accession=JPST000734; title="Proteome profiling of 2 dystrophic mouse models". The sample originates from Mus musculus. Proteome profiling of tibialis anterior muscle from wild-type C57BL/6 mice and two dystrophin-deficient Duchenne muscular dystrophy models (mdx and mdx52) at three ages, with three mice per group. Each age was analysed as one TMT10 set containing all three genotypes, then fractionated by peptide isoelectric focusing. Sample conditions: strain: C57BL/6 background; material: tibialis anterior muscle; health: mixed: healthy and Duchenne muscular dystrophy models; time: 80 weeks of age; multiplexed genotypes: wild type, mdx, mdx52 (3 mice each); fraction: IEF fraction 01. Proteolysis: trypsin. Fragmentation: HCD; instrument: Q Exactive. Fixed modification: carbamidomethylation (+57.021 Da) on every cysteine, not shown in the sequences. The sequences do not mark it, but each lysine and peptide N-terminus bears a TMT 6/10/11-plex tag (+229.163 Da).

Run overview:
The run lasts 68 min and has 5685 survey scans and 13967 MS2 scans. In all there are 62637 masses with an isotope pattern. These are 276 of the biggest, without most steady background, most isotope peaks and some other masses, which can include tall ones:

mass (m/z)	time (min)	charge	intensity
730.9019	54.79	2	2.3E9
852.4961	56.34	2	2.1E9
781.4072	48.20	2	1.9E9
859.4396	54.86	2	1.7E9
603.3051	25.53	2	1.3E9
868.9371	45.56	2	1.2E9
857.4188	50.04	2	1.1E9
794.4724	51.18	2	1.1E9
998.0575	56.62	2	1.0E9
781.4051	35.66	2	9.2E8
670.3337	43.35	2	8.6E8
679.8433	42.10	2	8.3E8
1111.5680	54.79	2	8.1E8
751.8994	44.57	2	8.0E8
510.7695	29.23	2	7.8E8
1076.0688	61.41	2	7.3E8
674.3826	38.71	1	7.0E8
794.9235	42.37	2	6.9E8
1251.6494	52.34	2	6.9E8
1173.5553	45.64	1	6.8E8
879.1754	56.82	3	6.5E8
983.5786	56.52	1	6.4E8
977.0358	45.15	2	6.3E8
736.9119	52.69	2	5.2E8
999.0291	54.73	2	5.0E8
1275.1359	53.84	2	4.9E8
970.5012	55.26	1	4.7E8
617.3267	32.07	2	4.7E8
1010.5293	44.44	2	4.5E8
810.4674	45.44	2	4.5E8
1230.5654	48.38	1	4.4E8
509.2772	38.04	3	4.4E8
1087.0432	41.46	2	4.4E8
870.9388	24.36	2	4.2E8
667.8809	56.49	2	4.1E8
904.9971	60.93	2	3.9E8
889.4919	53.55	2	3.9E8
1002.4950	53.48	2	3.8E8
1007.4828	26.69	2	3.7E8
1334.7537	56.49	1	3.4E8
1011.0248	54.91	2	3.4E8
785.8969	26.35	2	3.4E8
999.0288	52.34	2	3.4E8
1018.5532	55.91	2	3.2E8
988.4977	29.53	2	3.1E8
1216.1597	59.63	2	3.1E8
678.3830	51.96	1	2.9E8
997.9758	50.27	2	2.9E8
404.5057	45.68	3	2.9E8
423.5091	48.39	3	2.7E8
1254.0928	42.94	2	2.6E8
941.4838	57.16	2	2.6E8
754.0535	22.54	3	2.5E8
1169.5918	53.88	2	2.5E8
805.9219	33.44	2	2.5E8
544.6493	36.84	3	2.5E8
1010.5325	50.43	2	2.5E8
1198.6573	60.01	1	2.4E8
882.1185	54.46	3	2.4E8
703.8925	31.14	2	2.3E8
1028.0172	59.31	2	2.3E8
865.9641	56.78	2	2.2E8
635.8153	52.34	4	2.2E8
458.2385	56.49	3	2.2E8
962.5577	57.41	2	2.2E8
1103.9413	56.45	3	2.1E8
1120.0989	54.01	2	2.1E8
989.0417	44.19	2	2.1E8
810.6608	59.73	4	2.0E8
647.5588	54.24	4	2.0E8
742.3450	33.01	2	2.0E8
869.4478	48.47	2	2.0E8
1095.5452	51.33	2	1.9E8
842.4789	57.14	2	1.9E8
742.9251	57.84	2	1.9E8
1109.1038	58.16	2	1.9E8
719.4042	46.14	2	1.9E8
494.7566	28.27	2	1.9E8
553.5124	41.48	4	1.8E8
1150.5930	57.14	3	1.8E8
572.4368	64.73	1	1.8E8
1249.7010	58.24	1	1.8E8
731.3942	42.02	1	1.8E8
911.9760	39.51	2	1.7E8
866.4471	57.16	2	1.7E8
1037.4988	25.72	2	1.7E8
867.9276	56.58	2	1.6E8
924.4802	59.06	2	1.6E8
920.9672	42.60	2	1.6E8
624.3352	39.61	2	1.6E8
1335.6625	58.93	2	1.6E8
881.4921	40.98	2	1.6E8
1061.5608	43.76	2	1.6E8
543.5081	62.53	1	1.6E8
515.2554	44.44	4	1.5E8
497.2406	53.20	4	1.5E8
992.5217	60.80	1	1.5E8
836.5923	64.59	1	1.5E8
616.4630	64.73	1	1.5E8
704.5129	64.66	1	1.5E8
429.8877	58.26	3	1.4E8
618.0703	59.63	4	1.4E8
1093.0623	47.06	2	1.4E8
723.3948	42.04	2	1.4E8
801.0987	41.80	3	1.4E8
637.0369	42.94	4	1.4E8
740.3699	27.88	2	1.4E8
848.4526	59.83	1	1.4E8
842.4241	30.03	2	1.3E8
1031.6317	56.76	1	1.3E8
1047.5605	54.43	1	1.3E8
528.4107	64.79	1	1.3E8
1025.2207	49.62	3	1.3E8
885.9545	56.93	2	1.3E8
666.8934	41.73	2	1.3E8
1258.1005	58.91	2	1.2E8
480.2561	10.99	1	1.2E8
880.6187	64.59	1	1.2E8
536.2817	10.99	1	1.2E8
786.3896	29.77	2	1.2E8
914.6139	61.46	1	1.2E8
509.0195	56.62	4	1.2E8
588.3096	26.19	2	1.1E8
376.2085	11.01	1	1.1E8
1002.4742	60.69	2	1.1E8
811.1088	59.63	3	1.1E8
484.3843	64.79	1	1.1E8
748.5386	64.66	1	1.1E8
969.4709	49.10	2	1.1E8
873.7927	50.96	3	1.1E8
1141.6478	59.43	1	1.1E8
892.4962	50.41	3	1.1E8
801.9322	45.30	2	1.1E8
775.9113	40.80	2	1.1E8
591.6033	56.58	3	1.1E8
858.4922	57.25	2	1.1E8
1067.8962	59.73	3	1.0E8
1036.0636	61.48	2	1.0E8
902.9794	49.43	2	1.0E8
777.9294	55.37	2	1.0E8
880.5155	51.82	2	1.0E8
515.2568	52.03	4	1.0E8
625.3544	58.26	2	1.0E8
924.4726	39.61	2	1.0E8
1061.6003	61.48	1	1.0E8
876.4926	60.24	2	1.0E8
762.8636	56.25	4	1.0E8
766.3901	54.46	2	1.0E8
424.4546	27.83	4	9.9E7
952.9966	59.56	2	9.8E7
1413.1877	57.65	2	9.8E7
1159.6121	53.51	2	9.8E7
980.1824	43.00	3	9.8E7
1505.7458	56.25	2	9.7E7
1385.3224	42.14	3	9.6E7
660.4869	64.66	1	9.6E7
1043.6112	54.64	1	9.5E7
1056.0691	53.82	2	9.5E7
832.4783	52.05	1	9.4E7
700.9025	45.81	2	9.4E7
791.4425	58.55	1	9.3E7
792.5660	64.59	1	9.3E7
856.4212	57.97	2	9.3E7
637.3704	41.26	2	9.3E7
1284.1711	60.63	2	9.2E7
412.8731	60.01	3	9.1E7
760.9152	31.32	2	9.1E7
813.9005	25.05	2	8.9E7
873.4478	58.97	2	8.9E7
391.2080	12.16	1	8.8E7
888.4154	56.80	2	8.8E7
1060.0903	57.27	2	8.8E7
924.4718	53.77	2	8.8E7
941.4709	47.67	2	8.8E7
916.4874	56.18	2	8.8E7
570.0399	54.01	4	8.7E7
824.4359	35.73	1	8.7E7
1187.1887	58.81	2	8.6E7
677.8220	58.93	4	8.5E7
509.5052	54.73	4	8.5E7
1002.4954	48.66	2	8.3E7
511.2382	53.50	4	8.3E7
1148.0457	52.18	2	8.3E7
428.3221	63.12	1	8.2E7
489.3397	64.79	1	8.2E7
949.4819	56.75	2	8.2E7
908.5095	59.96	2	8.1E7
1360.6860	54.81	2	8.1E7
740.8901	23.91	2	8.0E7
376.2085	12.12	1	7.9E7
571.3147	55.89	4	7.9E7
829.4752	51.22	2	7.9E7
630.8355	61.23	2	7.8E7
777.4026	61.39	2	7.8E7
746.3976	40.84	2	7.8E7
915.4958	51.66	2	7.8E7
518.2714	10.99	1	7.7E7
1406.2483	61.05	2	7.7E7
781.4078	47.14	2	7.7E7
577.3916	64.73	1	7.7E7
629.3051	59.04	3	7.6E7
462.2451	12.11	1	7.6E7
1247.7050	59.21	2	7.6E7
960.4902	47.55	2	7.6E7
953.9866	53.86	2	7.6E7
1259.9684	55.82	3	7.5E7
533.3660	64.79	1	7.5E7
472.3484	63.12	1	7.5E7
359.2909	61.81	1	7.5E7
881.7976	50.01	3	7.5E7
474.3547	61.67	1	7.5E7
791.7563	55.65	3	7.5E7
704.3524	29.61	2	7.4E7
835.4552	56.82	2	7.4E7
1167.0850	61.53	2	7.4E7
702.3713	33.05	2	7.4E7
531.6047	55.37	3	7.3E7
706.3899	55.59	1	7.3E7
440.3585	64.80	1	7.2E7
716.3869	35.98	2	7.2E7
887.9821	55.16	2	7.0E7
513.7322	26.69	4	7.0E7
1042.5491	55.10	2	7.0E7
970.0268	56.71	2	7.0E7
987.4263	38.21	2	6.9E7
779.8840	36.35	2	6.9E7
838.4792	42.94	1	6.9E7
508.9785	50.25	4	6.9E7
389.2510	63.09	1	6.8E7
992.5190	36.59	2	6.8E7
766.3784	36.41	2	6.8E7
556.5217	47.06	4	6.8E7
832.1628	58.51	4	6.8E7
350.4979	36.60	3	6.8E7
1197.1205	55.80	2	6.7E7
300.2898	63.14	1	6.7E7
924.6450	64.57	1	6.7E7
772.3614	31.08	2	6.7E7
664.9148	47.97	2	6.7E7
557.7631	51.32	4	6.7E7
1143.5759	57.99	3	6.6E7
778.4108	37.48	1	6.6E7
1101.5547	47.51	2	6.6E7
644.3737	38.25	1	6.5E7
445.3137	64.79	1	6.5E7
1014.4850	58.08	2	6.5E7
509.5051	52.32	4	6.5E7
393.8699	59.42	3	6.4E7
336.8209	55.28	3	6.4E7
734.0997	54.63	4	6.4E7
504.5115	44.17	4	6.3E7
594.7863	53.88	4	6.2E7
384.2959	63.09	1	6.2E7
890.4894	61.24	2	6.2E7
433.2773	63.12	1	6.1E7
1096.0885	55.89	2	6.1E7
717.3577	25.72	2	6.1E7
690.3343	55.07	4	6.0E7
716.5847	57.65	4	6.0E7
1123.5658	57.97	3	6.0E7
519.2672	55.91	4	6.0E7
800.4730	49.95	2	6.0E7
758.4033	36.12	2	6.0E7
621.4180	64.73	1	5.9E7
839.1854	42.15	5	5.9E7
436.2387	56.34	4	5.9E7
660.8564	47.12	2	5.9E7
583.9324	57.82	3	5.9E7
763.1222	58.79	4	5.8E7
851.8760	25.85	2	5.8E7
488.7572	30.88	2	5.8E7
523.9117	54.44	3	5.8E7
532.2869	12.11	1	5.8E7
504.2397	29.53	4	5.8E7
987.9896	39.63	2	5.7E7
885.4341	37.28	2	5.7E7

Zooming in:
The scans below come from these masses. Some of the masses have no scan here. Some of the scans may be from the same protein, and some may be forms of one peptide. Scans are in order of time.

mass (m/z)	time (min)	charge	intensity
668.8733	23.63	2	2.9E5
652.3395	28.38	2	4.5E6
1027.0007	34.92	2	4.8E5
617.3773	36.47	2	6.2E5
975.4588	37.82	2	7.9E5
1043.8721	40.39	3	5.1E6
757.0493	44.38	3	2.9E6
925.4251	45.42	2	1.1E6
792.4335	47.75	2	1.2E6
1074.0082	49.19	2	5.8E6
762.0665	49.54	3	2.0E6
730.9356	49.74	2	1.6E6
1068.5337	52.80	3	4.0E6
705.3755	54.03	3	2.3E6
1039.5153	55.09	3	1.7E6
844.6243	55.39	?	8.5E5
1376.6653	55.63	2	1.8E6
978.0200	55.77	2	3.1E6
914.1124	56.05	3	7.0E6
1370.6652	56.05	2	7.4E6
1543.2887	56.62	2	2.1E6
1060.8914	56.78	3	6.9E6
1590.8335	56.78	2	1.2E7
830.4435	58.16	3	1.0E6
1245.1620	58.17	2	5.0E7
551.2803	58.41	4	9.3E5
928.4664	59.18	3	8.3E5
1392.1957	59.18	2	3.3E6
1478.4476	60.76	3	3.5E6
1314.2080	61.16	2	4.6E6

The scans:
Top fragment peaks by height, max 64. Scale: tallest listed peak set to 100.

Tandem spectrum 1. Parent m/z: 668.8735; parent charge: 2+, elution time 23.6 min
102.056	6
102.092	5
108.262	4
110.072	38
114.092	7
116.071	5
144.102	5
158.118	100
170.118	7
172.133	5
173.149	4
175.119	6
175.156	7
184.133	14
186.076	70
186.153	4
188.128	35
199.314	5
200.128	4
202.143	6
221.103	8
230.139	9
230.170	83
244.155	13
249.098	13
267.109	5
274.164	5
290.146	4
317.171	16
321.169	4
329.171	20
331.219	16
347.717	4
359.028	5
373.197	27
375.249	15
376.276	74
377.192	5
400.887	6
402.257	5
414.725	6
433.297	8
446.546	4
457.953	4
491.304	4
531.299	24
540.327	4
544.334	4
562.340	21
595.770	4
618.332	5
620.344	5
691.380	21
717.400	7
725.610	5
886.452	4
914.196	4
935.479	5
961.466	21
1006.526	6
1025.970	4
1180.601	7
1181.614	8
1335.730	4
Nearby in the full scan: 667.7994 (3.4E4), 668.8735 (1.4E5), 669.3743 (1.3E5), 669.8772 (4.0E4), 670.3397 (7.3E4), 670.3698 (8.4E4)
First choice: TAESVEDK (confident)
Explained peaks:
- y1, 376.276
- y2, 491.304
- y3, 620.344
- y7, 1006.526
- b1, 331.219
- b2, 402.257
- b3, 531.299
- b4, 618.332
- b5, 717.400
- b7, 961.466
- Imm-E, 102.056
- tag ion, 230.170

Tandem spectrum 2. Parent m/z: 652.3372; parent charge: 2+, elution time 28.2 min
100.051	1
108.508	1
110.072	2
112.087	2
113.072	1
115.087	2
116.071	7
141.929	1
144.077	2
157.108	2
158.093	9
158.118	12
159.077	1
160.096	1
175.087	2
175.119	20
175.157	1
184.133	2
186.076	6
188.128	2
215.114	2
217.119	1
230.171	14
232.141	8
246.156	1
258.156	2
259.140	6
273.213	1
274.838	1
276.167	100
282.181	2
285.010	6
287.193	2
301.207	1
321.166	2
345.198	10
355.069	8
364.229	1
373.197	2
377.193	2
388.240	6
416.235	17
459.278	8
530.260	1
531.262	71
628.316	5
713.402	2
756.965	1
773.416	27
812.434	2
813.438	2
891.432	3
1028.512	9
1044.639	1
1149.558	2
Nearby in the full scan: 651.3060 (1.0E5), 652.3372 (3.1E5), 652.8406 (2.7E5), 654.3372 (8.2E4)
First choice: GEDPLATDTR (confident)
Explained peaks:
- y1, 175.119
- y2, 276.167
- y7, 773.416
- b1, 287.193
- b2, 416.235
- b3, 531.262
- b4, 628.316
- b6, 812.434
- b8, 1028.512
- y1-H2O, 157.108
- y1-NH3, 158.093
- y2-H2O, 258.156
- y2-NH3, 259.140
- a2, 388.240
- int PLA, 282.181
- Imm-R-NH3, 112.087
- tag ion, 230.171

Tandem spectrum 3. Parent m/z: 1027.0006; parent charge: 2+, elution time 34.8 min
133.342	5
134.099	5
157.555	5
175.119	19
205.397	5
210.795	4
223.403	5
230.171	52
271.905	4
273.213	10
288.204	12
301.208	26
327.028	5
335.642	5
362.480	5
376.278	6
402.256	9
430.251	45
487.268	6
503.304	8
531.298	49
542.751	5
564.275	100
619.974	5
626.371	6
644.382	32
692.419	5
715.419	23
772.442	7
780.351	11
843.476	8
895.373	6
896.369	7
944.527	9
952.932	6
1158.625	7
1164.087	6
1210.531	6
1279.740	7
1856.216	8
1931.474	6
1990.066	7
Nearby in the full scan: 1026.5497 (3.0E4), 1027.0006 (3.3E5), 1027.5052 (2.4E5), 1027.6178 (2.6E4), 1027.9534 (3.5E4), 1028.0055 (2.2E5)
First choice: AETLAGATVDDTDGSSGTR (confident)
Explained peaks:
- y1, 175.119
- y6, 564.275
- y8, 780.351
- y9, 895.373
- y12, 1210.531
- b1, 301.208
- b2, 430.251
- b3, 531.298
- b4, 644.382
- b5, 715.419
- b6, 772.442
- b7, 843.476
- b8, 944.527
- b10, 1158.625
- b4-H2O, 626.371
- a1, 273.213
- a2, 402.256
- a3, 503.304
- tag ion, 230.171

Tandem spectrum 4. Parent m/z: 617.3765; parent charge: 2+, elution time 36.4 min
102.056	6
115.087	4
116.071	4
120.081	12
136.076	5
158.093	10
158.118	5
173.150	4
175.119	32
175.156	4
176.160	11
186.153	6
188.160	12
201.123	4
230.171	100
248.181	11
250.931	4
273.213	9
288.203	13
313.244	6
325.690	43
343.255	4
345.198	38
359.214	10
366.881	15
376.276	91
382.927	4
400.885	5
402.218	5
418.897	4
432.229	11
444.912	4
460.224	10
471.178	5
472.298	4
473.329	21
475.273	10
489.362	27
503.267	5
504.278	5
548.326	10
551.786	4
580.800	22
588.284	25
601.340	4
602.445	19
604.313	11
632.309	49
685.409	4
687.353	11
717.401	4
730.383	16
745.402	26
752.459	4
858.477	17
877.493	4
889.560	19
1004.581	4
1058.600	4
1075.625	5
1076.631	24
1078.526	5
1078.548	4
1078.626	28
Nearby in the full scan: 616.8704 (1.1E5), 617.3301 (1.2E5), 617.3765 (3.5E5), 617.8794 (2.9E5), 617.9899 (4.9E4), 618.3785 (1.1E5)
First choice: N[+0.9840]GTEILK (confident)
Explained peaks:
- y1, 376.276
- y2, 489.362
- y3, 602.445
- y6, 889.560
- b1, 345.198
- b2, 402.218
- b3, 503.267
- b4, 632.309
- b6, 858.477
- a3, 475.273
- a4, 604.313
- Imm-E, 102.056
- tag ion, 230.171

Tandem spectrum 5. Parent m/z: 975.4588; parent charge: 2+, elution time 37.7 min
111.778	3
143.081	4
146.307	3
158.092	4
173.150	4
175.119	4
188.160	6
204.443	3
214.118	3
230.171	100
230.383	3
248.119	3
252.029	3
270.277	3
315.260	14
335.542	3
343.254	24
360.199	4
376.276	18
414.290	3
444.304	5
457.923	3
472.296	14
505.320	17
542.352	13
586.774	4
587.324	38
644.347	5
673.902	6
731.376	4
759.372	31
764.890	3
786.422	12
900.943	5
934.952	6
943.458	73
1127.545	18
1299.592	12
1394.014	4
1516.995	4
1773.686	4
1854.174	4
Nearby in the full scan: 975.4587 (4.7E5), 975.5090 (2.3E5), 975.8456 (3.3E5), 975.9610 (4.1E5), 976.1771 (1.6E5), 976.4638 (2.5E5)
First choice: LEDGDM[+15.9949]EEAAAAAAAGGR (probable)
Explained peaks:
- y1, 175.119
- y4, 360.199
- y10, 786.422
- b1, 343.254
- b2, 472.296
- b3, 587.324
- b4, 644.347
- b5, 759.372
- y1-NH3, 158.092
- y13-CH4SO, 1127.545
- y15-CH4SO, 1299.592
- a1, 315.260
- a2, 444.304
- a5, 731.376
- precursor-CH4SO 2+, 943.458
- int AAA, 214.118
- tag ion, 230.171

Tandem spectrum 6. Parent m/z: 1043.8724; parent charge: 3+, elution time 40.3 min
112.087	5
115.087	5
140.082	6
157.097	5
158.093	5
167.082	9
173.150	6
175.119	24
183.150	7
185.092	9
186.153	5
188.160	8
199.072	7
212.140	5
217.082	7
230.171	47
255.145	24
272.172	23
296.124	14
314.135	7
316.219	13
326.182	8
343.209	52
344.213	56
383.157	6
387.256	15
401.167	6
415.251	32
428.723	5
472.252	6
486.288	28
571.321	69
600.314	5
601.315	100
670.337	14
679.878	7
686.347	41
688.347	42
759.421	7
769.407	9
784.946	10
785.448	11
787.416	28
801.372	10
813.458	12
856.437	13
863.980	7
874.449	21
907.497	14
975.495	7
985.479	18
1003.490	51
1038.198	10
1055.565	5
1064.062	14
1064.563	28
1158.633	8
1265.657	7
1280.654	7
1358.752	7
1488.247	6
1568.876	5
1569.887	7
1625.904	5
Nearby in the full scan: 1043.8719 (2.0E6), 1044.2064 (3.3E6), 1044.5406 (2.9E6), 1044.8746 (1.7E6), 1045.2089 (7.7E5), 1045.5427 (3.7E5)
First choice: NAADSVSEPSESTGPITVKDDVEAPR (confident)
Explained peaks:
- y1, 175.119
- y2, 272.172
- y3, 343.209
- y4, 472.252
- y5, 571.321
- y6, 686.347
- y7, 801.372
- y8, 1158.633
- y10, 1358.752
- y10 2+, 679.878
- y12, 1568.876
- y12 2+, 784.946
- y13, 1625.904
- y13 2+, 813.458
- y14 2+, 863.980
- y15 2+, 907.497
- y18 2+, 1064.062
- b1, 344.213
- b2, 415.251
- b3, 486.288
- b4, 601.315
- b5, 688.347
- b6, 787.416
- b7, 874.449
- b8, 1003.490
- y1-NH3, 158.093
- y2-NH3, 255.145
- y3-NH3, 326.182
- b5-H2O, 670.337
- b6-H2O, 769.407
- b7-H2O, 856.437
- b8-H2O, 985.479
- a1, 316.219
- a2, 387.256
- a6, 759.421
- a8, 975.495
- precursor-NH3 3+, 1038.198
- int PS-CO, 157.097
- int PS-H2O, 167.082
- int PS, 185.092
- int SE-H2O, 199.072
- int SE, 217.082
- int SEP-H2O, 296.124
- int SEP, 314.135
- int SEPS, 401.167
- Imm-R-NH3, 112.087
- tag ion, 230.171
- y12 2+ isotope, 785.448
- y18 2+ isotope, 1064.563
- y12 isotope, 1569.887

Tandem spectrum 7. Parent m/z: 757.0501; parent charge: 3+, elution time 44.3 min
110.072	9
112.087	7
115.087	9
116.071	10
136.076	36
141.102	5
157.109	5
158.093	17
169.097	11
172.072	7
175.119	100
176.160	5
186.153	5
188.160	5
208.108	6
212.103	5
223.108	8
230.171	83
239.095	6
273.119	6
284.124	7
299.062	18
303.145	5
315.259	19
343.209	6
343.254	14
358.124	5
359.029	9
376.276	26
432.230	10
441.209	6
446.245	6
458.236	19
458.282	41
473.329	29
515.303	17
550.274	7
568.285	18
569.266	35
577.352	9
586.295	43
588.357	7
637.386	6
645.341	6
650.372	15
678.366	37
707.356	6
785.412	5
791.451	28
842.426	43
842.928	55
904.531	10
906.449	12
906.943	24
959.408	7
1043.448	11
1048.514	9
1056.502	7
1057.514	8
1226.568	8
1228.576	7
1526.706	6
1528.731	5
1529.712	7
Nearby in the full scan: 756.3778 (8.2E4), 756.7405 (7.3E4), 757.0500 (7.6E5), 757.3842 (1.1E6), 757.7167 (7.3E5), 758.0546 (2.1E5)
First choice: IDGYIISYREEDQPADR (confident)
Explained peaks:
- y1, 175.119
- y4, 458.236
- y5, 586.295
- y8, 959.408
- b1, 343.254
- b2, 458.282
- b3, 515.303
- b4, 678.366
- b5, 791.451
- b6, 904.531
- b12 2+, 842.426
- b13 2+, 906.449
- y1-H2O, 157.109
- y1-NH3, 158.093
- y2-NH3, 273.119
- y4-NH3, 441.209
- y5-H2O, 568.285
- y5-NH3, 569.266
- a1, 315.259
- a4, 650.372
- int PA-CO, 141.102
- int PA, 169.097
- int PAD, 284.124
- Imm-R-NH3, 112.087
- Imm-Y, 136.076
- tag ion, 230.171
- b12 2+ isotope, 842.928
- b13 2+ isotope, 906.943

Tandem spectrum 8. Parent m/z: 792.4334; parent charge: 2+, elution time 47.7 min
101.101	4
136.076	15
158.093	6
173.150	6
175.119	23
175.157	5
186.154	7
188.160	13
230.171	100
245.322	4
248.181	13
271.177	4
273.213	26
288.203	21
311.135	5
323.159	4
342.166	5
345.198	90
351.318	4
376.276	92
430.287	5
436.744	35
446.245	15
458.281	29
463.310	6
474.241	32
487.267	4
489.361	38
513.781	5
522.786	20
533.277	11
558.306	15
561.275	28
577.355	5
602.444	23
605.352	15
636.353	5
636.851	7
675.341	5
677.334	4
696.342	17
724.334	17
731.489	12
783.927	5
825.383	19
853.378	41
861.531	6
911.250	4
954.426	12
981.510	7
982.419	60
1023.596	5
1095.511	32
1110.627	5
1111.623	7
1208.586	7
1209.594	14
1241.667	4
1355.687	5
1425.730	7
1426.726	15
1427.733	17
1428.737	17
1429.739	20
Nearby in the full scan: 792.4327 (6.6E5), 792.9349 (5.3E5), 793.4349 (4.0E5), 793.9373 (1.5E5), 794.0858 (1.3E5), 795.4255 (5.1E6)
First choice: DESYEELLK (confident)
Explained peaks:
- y1, 376.276
- y2, 489.361
- y3, 602.444
- y4, 731.489
- y6, 1023.596
- y7, 1110.627
- b1, 345.198
- b2, 474.241
- b3, 561.275
- b4, 724.334
- b5, 853.378
- b6, 982.419
- b7, 1095.511
- b8, 1208.586
- a2, 446.245
- a3, 533.277
- a4, 696.342
- a5, 825.383
- a6, 954.426
- precursor-NH3 2+, 783.927
- Imm-Y, 136.076
- tag ion, 230.171

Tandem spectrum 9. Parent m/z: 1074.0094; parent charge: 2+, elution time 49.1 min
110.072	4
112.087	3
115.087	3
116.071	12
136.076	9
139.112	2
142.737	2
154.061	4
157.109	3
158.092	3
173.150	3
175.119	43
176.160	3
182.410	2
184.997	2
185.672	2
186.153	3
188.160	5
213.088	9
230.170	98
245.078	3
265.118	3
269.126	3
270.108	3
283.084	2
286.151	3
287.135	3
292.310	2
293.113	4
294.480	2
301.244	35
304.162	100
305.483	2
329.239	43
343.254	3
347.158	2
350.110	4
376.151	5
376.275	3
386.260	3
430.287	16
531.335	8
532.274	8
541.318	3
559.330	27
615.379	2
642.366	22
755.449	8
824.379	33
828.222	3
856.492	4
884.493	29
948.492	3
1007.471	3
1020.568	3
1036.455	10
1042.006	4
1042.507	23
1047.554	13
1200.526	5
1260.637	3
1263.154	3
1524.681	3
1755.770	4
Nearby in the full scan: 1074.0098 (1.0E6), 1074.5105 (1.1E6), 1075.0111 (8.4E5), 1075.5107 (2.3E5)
First choice: VTEM[+15.9949]LEYPDYELDER (confident)
Explained peaks:
- y1, 175.119
- y2, 304.162
- y4, 532.274
- y6, 824.379
- y8, 1036.455
- b1, 329.239
- b2, 430.287
- b3, 559.330
- b6, 948.492
- y1-H2O, 157.109
- y1-NH3, 158.092
- y2-H2O, 286.151
- y2-NH3, 287.135
- y12-CH4SO, 1524.681
- b3-H2O, 541.318
- b4-CH4SO, 642.366
- b5-CH4SO, 755.449
- b6-CH4SO, 884.493
- b7-CH4SO, 1047.554
- a1, 301.244
- a3, 531.335
- precursor-CH4SO 2+, 1042.006
- int PD, 213.088
- int DE, 245.078
- int EY-CO, 265.118
- int EY, 293.113
- int YPD, 376.151
- Imm-R-NH3, 112.087
- Imm-Y, 136.076
- tag ion, 230.170

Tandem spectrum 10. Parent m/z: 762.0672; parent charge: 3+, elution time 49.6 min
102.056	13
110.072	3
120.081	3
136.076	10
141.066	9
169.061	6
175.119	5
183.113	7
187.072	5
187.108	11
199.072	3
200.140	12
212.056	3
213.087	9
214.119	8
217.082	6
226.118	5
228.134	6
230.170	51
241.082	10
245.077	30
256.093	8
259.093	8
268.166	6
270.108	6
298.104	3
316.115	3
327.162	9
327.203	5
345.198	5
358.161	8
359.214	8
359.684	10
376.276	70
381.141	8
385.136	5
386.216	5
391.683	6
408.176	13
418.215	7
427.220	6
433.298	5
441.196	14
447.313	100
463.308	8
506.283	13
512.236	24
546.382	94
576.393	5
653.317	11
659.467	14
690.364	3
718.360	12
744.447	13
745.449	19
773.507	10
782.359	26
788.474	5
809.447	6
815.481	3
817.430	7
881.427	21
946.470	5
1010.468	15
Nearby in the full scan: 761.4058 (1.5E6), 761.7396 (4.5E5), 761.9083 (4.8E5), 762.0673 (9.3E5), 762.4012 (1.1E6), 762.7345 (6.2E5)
First choice: EFM[+15.9949]EVEEGTDVNIVAK (confident)
Explained peaks:
- y1, 376.276
- y2, 447.313
- y3, 546.382
- y4, 659.467
- y5, 773.507
- b1, 359.214
- b2, 506.283
- b3, 653.317
- b4, 782.359
- b5, 881.427
- b6, 1010.468
- b4-CH4SO, 718.360
- b5-CH4SO, 817.430
- b6-CH4SO, 946.470
- int EG-H2O, 169.061
- int EG, 187.072
- int TD-H2O, 199.072
- int NI-CO, 200.140
- int VN, 214.119
- int TD, 217.082
- int NI, 228.134
- int EE-H2O, 241.082
- int EE, 259.093
- int EEG-H2O, 298.104
- int EEG, 316.115
- int VNI, 327.203
- int EVE, 358.161
- Imm-E, 102.056
- Imm-F, 120.081
- tag ion, 230.170

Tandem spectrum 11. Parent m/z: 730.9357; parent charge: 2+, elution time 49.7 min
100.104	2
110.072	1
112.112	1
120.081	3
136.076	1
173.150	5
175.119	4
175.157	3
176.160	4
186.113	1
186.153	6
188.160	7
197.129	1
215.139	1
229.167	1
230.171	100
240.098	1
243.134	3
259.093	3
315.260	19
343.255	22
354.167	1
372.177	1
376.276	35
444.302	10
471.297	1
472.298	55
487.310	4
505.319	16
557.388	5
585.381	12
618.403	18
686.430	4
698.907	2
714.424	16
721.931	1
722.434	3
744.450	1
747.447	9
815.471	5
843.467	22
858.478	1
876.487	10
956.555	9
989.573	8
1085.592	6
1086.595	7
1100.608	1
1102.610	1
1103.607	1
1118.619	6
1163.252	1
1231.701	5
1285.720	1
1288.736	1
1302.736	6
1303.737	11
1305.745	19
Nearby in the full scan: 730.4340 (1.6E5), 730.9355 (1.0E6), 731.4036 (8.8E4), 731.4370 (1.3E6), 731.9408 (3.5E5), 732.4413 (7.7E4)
First choice: LEIEELEK (confident)
Explained peaks:
- y1, 376.276
- y2, 505.319
- y3, 618.403
- y4, 747.447
- y5, 876.487
- y6, 989.573
- y7, 1118.619
- b1, 343.255
- b2, 472.298
- b3, 585.381
- b4, 714.424
- b5, 843.467
- b6, 956.555
- b7, 1085.592
- y2-H2O, 487.310
- y5-H2O, 858.478
- y7-H2O, 1100.608
- a1, 315.260
- a2, 444.302
- a3, 557.388
- a4, 686.430
- a5, 815.471
- precursor-H2O 2+, 721.931
- int EI-CO, 215.139
- int EI, 243.134
- int EE, 259.093
- int EIE-H2O, 354.167
- int EIE, 372.177
- tag ion, 230.171
- b7 isotope, 1086.595

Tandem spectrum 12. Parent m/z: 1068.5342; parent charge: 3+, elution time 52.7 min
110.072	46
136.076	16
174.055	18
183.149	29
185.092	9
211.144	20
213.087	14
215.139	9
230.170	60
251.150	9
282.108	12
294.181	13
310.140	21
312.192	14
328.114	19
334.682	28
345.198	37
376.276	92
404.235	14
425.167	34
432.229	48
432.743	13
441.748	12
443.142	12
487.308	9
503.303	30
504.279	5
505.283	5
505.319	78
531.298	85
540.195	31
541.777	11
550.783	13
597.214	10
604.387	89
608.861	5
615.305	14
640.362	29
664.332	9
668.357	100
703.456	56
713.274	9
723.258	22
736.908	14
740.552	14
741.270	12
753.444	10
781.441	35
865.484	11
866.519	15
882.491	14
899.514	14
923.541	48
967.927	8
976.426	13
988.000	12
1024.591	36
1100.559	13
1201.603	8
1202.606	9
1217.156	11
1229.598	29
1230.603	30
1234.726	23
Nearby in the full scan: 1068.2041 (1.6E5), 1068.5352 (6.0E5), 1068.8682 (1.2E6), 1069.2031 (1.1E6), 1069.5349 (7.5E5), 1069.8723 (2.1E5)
First choice: DSVHLTW[+31.9898]EPPDDDGGSPLTGYVVEK (probable)
Explained peaks:
- y1, 376.276
- y2, 505.319
- y3, 604.387
- y4, 703.456
- y5, 866.519
- y6, 923.541
- y7, 1024.591
- y9, 1234.726
- y17 2+, 988.000
- b1, 345.198
- b2, 432.229
- b3, 531.298
- b4, 668.357
- b4 2+, 334.682
- b5, 781.441
- b6, 882.491
- b6 2+, 441.748
- b7, 1100.559
- b7 2+, 550.783
- b8, 1229.598
- b8 2+, 615.305
- y2-H2O, 487.308
- y3-NH3 2+, 294.181
- y9-H2O 2+, 608.861
- b6-H2O 2+, 432.743
- b7-H2O 2+, 541.777
- b16-H2O 2+, 976.426
- a2, 404.235
- a3, 503.303
- a4, 640.362
- a5, 753.444
- a8, 1201.603
- int PL-CO, 183.149
- int SP, 185.092
- int PL, 211.144
- int PD, 213.087
- int LT, 215.139
- int HL, 251.150
- int PPD, 310.140
- int PLT, 312.192
- int PDD, 328.114
- int PPDD, 425.167
- int PDDD, 443.142
- int PPDDD, 540.195
- int PPDDDG, 597.214
- Imm-H, 110.072
- Imm-Y, 136.076
- tag ion, 230.170
- a8 isotope, 1202.606
- b8 isotope, 1230.603

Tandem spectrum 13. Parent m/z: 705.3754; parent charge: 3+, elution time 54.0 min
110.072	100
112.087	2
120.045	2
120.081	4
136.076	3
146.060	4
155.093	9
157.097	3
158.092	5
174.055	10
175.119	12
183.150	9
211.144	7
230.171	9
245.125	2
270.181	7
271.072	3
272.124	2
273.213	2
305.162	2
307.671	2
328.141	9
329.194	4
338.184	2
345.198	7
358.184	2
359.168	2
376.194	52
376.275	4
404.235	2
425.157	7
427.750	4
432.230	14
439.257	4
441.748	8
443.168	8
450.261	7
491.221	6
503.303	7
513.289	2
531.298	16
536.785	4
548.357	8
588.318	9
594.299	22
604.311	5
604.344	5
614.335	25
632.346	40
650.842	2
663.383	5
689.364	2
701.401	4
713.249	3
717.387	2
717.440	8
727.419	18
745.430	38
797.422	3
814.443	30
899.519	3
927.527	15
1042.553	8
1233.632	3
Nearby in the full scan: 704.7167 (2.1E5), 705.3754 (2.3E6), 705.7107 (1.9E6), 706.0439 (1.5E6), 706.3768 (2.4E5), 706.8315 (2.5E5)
First choice: DSVTLHW[+3.9949]DLPLIDGGSR (probable)
Explained peaks:
- y1, 175.119
- y4, 376.194
- y5, 491.221
- y6, 604.311
- y7, 717.387
- y8, 814.443
- y9, 927.527
- y10, 1042.553
- b1, 345.198
- b2, 432.230
- b3, 531.298
- b4, 632.346
- b5, 745.430
- b6 2+, 441.748
- b7 2+, 536.785
- b8 2+, 594.299
- b9 2+, 650.842
- y1-NH3, 158.092
- y2-NH3, 245.125
- y4-H2O, 358.184
- y4-NH3, 359.168
- y8-NH3, 797.422
- b3-H2O, 513.289
- b4-H2O, 614.335
- b5-H2O, 727.419
- a2, 404.235
- a3, 503.303
- a5, 717.440
- int LP-CO, 183.150
- int LP, 211.144
- int HW[+3.9949], 328.141
- int DLPL, 439.257
- int HW[+3.9949]D, 443.168
- Imm-H, 110.072
- Imm-R-NH3, 112.087
- tag ion, 230.171

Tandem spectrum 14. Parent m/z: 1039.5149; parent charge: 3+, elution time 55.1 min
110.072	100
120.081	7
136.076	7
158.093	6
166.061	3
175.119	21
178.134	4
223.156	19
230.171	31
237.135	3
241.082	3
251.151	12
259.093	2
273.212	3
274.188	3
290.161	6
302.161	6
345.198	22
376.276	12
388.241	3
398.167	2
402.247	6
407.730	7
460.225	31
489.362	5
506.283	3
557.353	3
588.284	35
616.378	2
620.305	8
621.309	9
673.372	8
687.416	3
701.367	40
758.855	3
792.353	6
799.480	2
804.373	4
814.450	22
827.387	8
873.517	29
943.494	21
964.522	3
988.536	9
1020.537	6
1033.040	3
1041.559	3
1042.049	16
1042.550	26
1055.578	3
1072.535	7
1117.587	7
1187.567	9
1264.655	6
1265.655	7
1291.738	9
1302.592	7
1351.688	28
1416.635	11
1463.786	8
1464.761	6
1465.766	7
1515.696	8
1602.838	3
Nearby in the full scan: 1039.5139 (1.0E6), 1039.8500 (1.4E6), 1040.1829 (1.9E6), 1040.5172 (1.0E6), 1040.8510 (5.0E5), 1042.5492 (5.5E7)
First choice: DDQILEEN[+0.9840]DNVHISFEDSVATLQVR (confident)
Explained peaks:
- y1, 175.119
- y2, 274.188
- y3, 402.247
- y5, 616.378
- y6, 687.416
- y8, 873.517
- y9, 988.536
- y10, 1117.587
- y11, 1264.655
- y12, 1351.688
- y13, 1464.761
- b1, 345.198
- b2, 460.225
- b3, 588.284
- b4, 701.367
- b5, 814.450
- b6, 943.494
- b7, 1072.535
- b8, 1187.567
- b9, 1302.592
- b10, 1416.635
- b11, 1515.696
- y1-NH3, 158.093
- a4, 673.372
- int HI-CO, 223.156
- int VH, 237.135
- int EE-H2O, 241.082
- int HI, 251.151
- int EE, 259.093
- Imm-H, 110.072
- Imm-F, 120.081
- tag ion, 230.171
- y11 isotope, 1265.655
- y13 isotope, 1465.766

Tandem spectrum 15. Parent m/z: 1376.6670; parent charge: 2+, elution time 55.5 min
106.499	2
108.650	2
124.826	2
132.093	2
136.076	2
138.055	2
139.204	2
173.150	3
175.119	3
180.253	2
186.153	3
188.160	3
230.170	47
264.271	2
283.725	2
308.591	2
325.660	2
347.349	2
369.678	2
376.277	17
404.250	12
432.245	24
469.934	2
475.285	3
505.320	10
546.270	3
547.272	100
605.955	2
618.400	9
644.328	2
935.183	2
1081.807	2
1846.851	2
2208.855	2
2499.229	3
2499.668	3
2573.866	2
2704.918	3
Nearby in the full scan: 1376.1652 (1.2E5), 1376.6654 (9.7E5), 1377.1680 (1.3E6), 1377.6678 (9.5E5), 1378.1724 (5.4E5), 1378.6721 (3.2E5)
First choice: W[+15.9949]DPPEDDGGCEIQNYILEK (possible)
Explained peaks:
- y1, 376.277
- y2, 505.320
- y3, 618.400
- b1, 432.245
- b2, 547.272
- b3, 644.328
- a1, 404.250
- Imm-Y, 136.076
- tag ion, 230.170

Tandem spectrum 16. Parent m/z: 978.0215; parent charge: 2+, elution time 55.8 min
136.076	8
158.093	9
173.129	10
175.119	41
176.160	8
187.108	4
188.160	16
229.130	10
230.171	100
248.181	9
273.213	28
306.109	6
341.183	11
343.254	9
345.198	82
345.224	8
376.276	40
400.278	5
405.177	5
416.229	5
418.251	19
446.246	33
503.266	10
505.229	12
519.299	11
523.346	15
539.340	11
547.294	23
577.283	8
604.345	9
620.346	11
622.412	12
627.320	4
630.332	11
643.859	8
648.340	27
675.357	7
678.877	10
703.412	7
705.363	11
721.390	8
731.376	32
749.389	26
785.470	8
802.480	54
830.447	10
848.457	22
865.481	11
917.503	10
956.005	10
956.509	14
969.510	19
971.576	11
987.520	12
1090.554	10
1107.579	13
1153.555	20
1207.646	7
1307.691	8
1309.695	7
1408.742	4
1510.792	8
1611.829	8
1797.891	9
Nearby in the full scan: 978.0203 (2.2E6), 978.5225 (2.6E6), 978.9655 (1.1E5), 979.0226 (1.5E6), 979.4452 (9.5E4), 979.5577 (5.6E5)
First choice: DTTTTVW[+3.9949]DVVSATVAR (probable)
Explained peaks:
- y1, 175.119
- y3, 345.224
- y6, 604.345
- y7, 703.412
- y8, 802.480
- y9, 917.503
- y10, 1107.579
- y12, 1307.691
- y13, 1408.742
- b1, 345.198
- b2, 446.246
- b3, 547.294
- b4, 648.340
- b5, 749.389
- b6, 848.457
- b8, 1153.555
- y1-NH3, 158.093
- y2-NH3, 229.130
- y10-NH3, 1090.554
- b4-H2O, 630.332
- b5-H2O, 731.376
- b6-H2O, 830.447
- a2, 418.251
- a3, 519.299
- a4, 620.346
- a5, 721.390
- precursor-NH3 2+, 969.510
- int VS, 187.108
- int W[+3.9949]D, 306.109
- int VW[+3.9949]D, 405.177
- tag ion, 230.171

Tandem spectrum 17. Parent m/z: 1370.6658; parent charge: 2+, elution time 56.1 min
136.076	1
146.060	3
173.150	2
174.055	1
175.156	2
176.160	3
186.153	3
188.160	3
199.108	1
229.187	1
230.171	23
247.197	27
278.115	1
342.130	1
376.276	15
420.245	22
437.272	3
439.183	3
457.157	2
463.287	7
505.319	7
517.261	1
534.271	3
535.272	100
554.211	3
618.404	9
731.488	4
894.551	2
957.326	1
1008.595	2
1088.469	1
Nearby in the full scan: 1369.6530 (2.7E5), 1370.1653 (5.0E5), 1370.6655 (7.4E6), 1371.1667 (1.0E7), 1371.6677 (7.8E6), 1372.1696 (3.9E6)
First choice: W[+3.9949]DPPEDDGGCEIQNYILEK (probable)
Explained peaks:
- y1, 376.276
- y2, 505.319
- y3, 618.404
- y4, 731.488
- y5, 894.551
- y6, 1008.595
- b1, 420.245
- b2, 535.272
- b7, 1088.469
- b2-H2O, 517.261
- int NY, 278.115
- int PED, 342.130
- int DPPE, 439.183
- int PEDD, 457.157
- int PPEDD, 554.211
- Imm-Y, 136.076
- tag ion, 230.171

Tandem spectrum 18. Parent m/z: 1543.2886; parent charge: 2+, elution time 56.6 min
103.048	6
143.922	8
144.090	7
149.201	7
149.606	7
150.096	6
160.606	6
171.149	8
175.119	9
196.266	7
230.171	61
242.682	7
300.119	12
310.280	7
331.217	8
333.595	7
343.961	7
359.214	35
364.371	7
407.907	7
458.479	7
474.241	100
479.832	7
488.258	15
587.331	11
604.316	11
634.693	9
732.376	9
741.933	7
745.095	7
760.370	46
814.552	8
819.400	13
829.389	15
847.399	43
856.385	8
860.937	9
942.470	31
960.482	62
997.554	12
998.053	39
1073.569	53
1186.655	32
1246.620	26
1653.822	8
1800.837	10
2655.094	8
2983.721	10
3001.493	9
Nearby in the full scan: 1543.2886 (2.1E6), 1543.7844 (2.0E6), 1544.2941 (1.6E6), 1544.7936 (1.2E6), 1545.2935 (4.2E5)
First choice: EDGTQSLIIVPASPSDSGEWTVVAQNR (probable)
Explained peaks:
- y1, 175.119
- y4, 488.258
- y5, 587.331
- y11, 1246.620
- b1, 359.214
- b2, 474.241
- b5, 760.370
- b6, 847.399
- b7, 960.482
- b8, 1073.569
- b9, 1186.655
- b6-H2O, 829.389
- b7-H2O, 942.470
- a1, 331.217
- a5, 732.376
- a6, 819.400
- int PSD, 300.119
- tag ion, 230.171

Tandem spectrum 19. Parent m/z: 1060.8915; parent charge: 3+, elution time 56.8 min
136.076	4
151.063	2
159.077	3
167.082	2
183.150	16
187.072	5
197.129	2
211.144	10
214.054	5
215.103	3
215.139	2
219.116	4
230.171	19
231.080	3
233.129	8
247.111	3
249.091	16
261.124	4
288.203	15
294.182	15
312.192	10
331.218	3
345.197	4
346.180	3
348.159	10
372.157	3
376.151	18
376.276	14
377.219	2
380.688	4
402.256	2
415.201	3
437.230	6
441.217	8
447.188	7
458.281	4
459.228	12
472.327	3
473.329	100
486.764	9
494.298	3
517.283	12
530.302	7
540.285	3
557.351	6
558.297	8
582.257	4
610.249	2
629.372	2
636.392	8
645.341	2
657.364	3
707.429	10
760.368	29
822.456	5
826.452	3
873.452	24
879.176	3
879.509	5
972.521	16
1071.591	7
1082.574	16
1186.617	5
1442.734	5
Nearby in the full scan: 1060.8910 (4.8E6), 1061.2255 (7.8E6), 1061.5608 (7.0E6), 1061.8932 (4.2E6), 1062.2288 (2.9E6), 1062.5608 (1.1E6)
First choice: TADQDLVVDAGQPLTM[+15.9949]VVPYDAYPK (confident)
Explained peaks:
- y1, 376.276
- y2, 473.329
- y3, 636.392
- y4, 707.429
- y5, 822.456
- y7, 1082.574
- b1, 331.218
- b2, 402.256
- b3, 517.283
- b4, 645.341
- b5, 760.368
- b6, 873.452
- b7, 972.521
- b8, 1071.591
- b9, 1186.617
- b12, 1442.734
- int AD-CO, 159.077
- int PL-CO, 183.150
- int AD, 187.072
- int VP, 197.129
- int PL, 211.144
- int VD, 215.103
- int LT, 215.139
- int M[+15.9949]V-CO, 219.116
- int TM[+15.9949]-H2O, 231.080
- int PY-CO, 233.129
- int M[+15.9949]V, 247.111
- int TM[+15.9949], 249.091
- int PY, 261.124
- int PLT-H2O, 294.182
- int PLT, 312.192
- int M[+15.9949]VV, 346.180
- int TM[+15.9949]V, 348.159
- int PYD, 376.151
- int PYDA, 447.188
- int PLTM[+15.9949], 459.228
- int PLTM[+15.9949]V, 558.297
- int PYDAY, 610.249
- int PLTM[+15.9949]VV, 657.364
- Imm-Y, 136.076
- tag ion, 230.171

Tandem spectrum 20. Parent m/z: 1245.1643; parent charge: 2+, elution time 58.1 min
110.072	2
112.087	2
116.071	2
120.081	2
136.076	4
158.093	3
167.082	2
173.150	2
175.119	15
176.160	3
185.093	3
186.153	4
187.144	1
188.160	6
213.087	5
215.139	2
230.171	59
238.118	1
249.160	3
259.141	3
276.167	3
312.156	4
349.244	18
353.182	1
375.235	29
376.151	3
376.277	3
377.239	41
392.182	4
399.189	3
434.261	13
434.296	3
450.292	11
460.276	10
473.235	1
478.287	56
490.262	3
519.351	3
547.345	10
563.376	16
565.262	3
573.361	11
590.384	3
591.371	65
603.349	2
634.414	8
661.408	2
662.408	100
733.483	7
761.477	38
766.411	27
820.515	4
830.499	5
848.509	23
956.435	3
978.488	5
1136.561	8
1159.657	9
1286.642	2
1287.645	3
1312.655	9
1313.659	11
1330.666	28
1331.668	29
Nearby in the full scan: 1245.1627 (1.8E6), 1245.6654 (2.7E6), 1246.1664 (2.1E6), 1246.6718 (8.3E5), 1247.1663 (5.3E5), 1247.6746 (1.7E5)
First choice: FTLAVSPVDPPGTPDYIDVTR (confident)
Explained peaks:
- y1, 175.119
- y2, 276.167
- y3, 375.235
- y4, 490.262
- y5, 603.349
- y6, 766.411
- y8, 978.488
- y10, 1136.561
- y12, 1330.666
- b1, 377.239
- b2, 478.287
- b3, 591.371
- b4, 662.408
- b5, 761.477
- b6, 848.509
- b9, 1159.657
- y1-NH3, 158.093
- y2-NH3, 259.141
- y4-NH3, 473.235
- y12-H2O, 1312.655
- b2-H2O, 460.276
- b3-H2O, 573.361
- b6-H2O, 830.499
- a1, 349.244
- a2, 450.292
- a3, 563.376
- a4, 634.414
- a5, 733.483
- a6, 820.515
- int SP-H2O, 167.082
- int SP, 185.093
- int TL-CO, 187.144
- int DP, 213.087
- int TL, 215.139
- int PVD, 312.156
- int PPGT, 353.182
- int PDY, 376.151
- int DYI, 392.182
- int SPVD, 399.189
- int PPGTPD, 565.262
- Imm-R-NH3, 112.087
- Imm-F, 120.081
- Imm-Y, 136.076
- tag ion, 230.171
- y12-H2O isotope, 1313.659
- y12 isotope, 1331.668

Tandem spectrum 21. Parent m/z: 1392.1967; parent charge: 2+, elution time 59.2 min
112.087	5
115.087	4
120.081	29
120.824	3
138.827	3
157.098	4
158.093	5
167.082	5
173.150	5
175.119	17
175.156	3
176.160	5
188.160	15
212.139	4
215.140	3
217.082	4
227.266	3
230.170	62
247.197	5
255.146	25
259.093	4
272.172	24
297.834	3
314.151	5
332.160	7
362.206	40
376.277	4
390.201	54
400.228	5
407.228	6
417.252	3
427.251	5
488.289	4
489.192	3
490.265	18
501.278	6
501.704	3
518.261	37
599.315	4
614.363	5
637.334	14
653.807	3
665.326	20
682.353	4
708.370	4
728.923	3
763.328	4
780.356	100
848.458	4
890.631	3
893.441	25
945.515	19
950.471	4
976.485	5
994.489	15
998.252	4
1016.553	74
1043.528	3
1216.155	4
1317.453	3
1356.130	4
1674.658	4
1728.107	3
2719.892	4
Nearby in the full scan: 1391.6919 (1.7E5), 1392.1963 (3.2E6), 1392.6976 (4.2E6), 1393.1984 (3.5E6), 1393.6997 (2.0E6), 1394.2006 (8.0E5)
First choice: CQFDLTLSEELSDAPSFITQPR (confident)
Explained peaks:
- y1, 175.119
- y2, 272.172
- y3, 400.228
- y4, 501.278
- y5, 614.363
- y7, 848.458
- y8, 945.515
- y9, 1016.553
- b1, 390.201
- b2, 518.261
- b3, 665.326
- b4, 780.356
- b5, 893.441
- b6, 994.489
- y1-NH3, 158.093
- y2-NH3, 255.146
- b4-NH3, 763.328
- b6-H2O, 976.485
- a1, 362.206
- a2, 490.265
- a3, 637.334
- int LT, 215.140
- int SE, 217.082
- int EE, 259.093
- int PSF-H2O, 314.151
- int PSF, 332.160
- Imm-R-NH3, 112.087
- Imm-F, 120.081
- tag ion, 230.170

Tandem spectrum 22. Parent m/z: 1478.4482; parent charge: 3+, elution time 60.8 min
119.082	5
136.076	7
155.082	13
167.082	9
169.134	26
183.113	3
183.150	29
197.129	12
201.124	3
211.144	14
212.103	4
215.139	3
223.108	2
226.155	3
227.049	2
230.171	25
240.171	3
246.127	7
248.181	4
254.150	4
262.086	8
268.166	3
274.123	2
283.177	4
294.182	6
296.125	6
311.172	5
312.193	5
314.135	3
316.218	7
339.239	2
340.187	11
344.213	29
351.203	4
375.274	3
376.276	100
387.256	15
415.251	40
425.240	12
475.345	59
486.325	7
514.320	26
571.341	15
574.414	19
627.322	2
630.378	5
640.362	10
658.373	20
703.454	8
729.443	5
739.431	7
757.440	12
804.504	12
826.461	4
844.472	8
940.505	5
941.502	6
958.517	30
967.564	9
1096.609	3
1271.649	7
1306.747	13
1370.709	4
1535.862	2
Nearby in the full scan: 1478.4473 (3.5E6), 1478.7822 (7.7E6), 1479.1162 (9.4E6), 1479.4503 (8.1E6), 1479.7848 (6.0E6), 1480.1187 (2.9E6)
First choice: NAVGSVSNPSEVVGPITCIDSYGGPVIDLPLEYTEVVK (probable)
Explained peaks:
- y1, 376.276
- y2, 475.345
- y3, 574.414
- y4, 703.454
- y5, 804.504
- y6, 967.564
- y7, 1096.609
- y9, 1306.747
- b1, 344.213
- b2, 415.251
- b3, 514.320
- b4, 571.341
- b5, 658.373
- b6, 757.440
- b7, 844.472
- b8, 958.517
- b11, 1271.649
- b12, 1370.709
- b5-H2O, 640.362
- b6-H2O, 739.431
- b7-H2O, 826.461
- b8-H2O, 940.505
- a1, 316.218
- a2, 387.256
- a3, 486.325
- a5, 630.378
- a6, 729.443
- int GP, 155.082
- int PV-CO, 169.134
- int PI-CO, 183.150
- int PV, 197.129
- int PI, 211.144
- int NP, 212.103
- int IT, 215.139
- int CI-CO, 246.127
- int VGP, 254.150
- int TC, 262.086
- int GPI, 268.166
- int CI, 274.123
- int PIT-H2O, 294.182
- int PSE-H2O, 296.125
- int GGPV, 311.172
- int PIT, 312.193
- int PSE, 314.135
- int PLE, 340.187
- int PVID, 425.240
- Imm-Y, 136.076
- tag ion, 230.171
- b8-H2O isotope, 941.502

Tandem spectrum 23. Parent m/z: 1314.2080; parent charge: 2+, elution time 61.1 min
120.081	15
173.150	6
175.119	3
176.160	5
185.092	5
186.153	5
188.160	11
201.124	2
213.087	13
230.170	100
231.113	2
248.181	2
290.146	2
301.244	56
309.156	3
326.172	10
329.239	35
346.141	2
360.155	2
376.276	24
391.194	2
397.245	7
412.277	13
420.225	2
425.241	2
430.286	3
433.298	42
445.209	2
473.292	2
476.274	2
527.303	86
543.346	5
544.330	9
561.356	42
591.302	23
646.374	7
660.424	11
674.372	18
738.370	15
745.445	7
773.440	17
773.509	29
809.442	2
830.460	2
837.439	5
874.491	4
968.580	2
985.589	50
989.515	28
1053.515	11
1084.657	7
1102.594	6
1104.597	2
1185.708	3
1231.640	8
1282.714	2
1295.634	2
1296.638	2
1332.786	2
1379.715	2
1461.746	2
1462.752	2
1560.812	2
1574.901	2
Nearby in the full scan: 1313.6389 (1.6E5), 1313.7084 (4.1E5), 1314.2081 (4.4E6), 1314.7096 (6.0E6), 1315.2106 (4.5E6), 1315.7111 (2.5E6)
First choice: VM[+15.9949]DFVTDLEFTVPDLVQGK (confident)
Explained peaks:
- y1, 376.276
- y2, 433.298
- y3, 561.356
- y4, 660.424
- y5, 773.509
- y7, 985.589
- y8, 1084.657
- y9, 1185.708
- y10, 1332.786
- y12, 1574.901
- b1, 329.239
- b2, 476.274
- b3, 591.302
- b4, 738.370
- b5, 837.439
- b7, 1053.515
- b9, 1295.634
- y3-H2O, 543.346
- y3-NH3, 544.330
- b2-CH4SO, 412.277
- b3-CH4SO, 527.303
- b4-CH4SO, 674.372
- b5-CH4SO, 773.440
- b6-CH4SO, 874.491
- b7-CH4SO, 989.515
- b8-CH4SO, 1102.594
- b9-CH4SO, 1231.640
- a1, 301.244
- a5, 809.442
- int PD-CO, 185.092
- int VT, 201.124
- int PD, 213.087
- int PDL, 326.172
- int VPDL, 425.241
- Imm-F, 120.081
- tag ion, 230.170
- b9 isotope, 1296.638

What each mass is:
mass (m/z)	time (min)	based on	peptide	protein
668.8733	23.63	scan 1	TAESVEDK	a variant or close relative of Ttn
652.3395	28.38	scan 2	GEDPLATDTR	Ttn
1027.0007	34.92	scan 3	AETLAGATVDDTDGSSGTR	Fhod1
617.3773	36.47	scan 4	N[+0.9840]GTEILK	Ttn
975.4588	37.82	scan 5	LEDGDM[+15.9949]EEAAAAAAAGGR	Fhod1
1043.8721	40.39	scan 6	NAADSVSEPSESTGPITVKDDVEAPR	Ttn
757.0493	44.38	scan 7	IDGYIISYREEDQPADR	Ttn
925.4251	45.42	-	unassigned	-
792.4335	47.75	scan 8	DESYEELLK	Ttn
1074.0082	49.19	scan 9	VTEM[+15.9949]LEYPDYELDER	Ttn
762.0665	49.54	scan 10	EFM[+15.9949]EVEEGTDVNIVAK	Ttn
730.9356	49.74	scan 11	LEIEELEK	Ttn
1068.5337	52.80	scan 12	DSVHLTW[+31.9898]EPPDDDGGSPLTGYVVEK	Ttn
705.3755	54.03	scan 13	DSVTLHW[+3.9949]DLPLIDGGSR	Ttn
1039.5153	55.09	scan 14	DDQILEEN[+0.9840]DNVHISFEDSVATLQVR	Ttn
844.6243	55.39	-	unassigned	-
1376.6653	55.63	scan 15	W[+15.9949]DPPEDDGGCEIQNYILEK (only a guess)	Ttn, if the peptide is right
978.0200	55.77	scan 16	DTTTTVW[+3.9949]DVVSATVAR	Ttn
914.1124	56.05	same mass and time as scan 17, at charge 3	W[+3.9949]DPPEDDGGCEIQNYILEK	Ttn
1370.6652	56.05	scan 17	W[+3.9949]DPPEDDGGCEIQNYILEK	Ttn
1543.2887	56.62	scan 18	EDGTQSLIIVPASPSDSGEWTVVAQNR	Ttn
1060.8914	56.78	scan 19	TADQDLVVDAGQPLTM[+15.9949]VVPYDAYPK	Ttn
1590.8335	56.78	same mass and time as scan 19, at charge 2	TADQDLVVDAGQPLTM[+15.9949]VVPYDAYPK	Ttn
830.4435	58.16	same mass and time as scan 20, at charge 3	FTLAVSPVDPPGTPDYIDVTR	Ttn
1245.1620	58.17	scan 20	FTLAVSPVDPPGTPDYIDVTR	Ttn
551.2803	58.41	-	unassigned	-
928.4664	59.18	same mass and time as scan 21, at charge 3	CQFDLTLSEELSDAPSFITQPR	Ttn
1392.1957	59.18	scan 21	CQFDLTLSEELSDAPSFITQPR	Ttn
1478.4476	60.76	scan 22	NAVGSVSNPSEVVGPITCIDSYGGPVIDLPLEYTEVVK	Ttn
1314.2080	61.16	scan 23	VM[+15.9949]DFVTDLEFTVPDLVQGK	Ttn

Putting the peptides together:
- Scans 1, 2, 4, 6, 7, 8, 9, 10, 11, 12, 13, 14, 16, 17, 18, 19, 20, 21, 22 and 23: 20 peptides of Titin (Ttn, A2ASS6) or of its close relatives. Scan 15 may belong here too.
- Scans 3 and 5: 2 peptides of FH1/FH2 domain-containing protein 1 (Fhod1, Q6P9Q4). These scans cover residues 336-353 and 467-485 of its 1197 residues.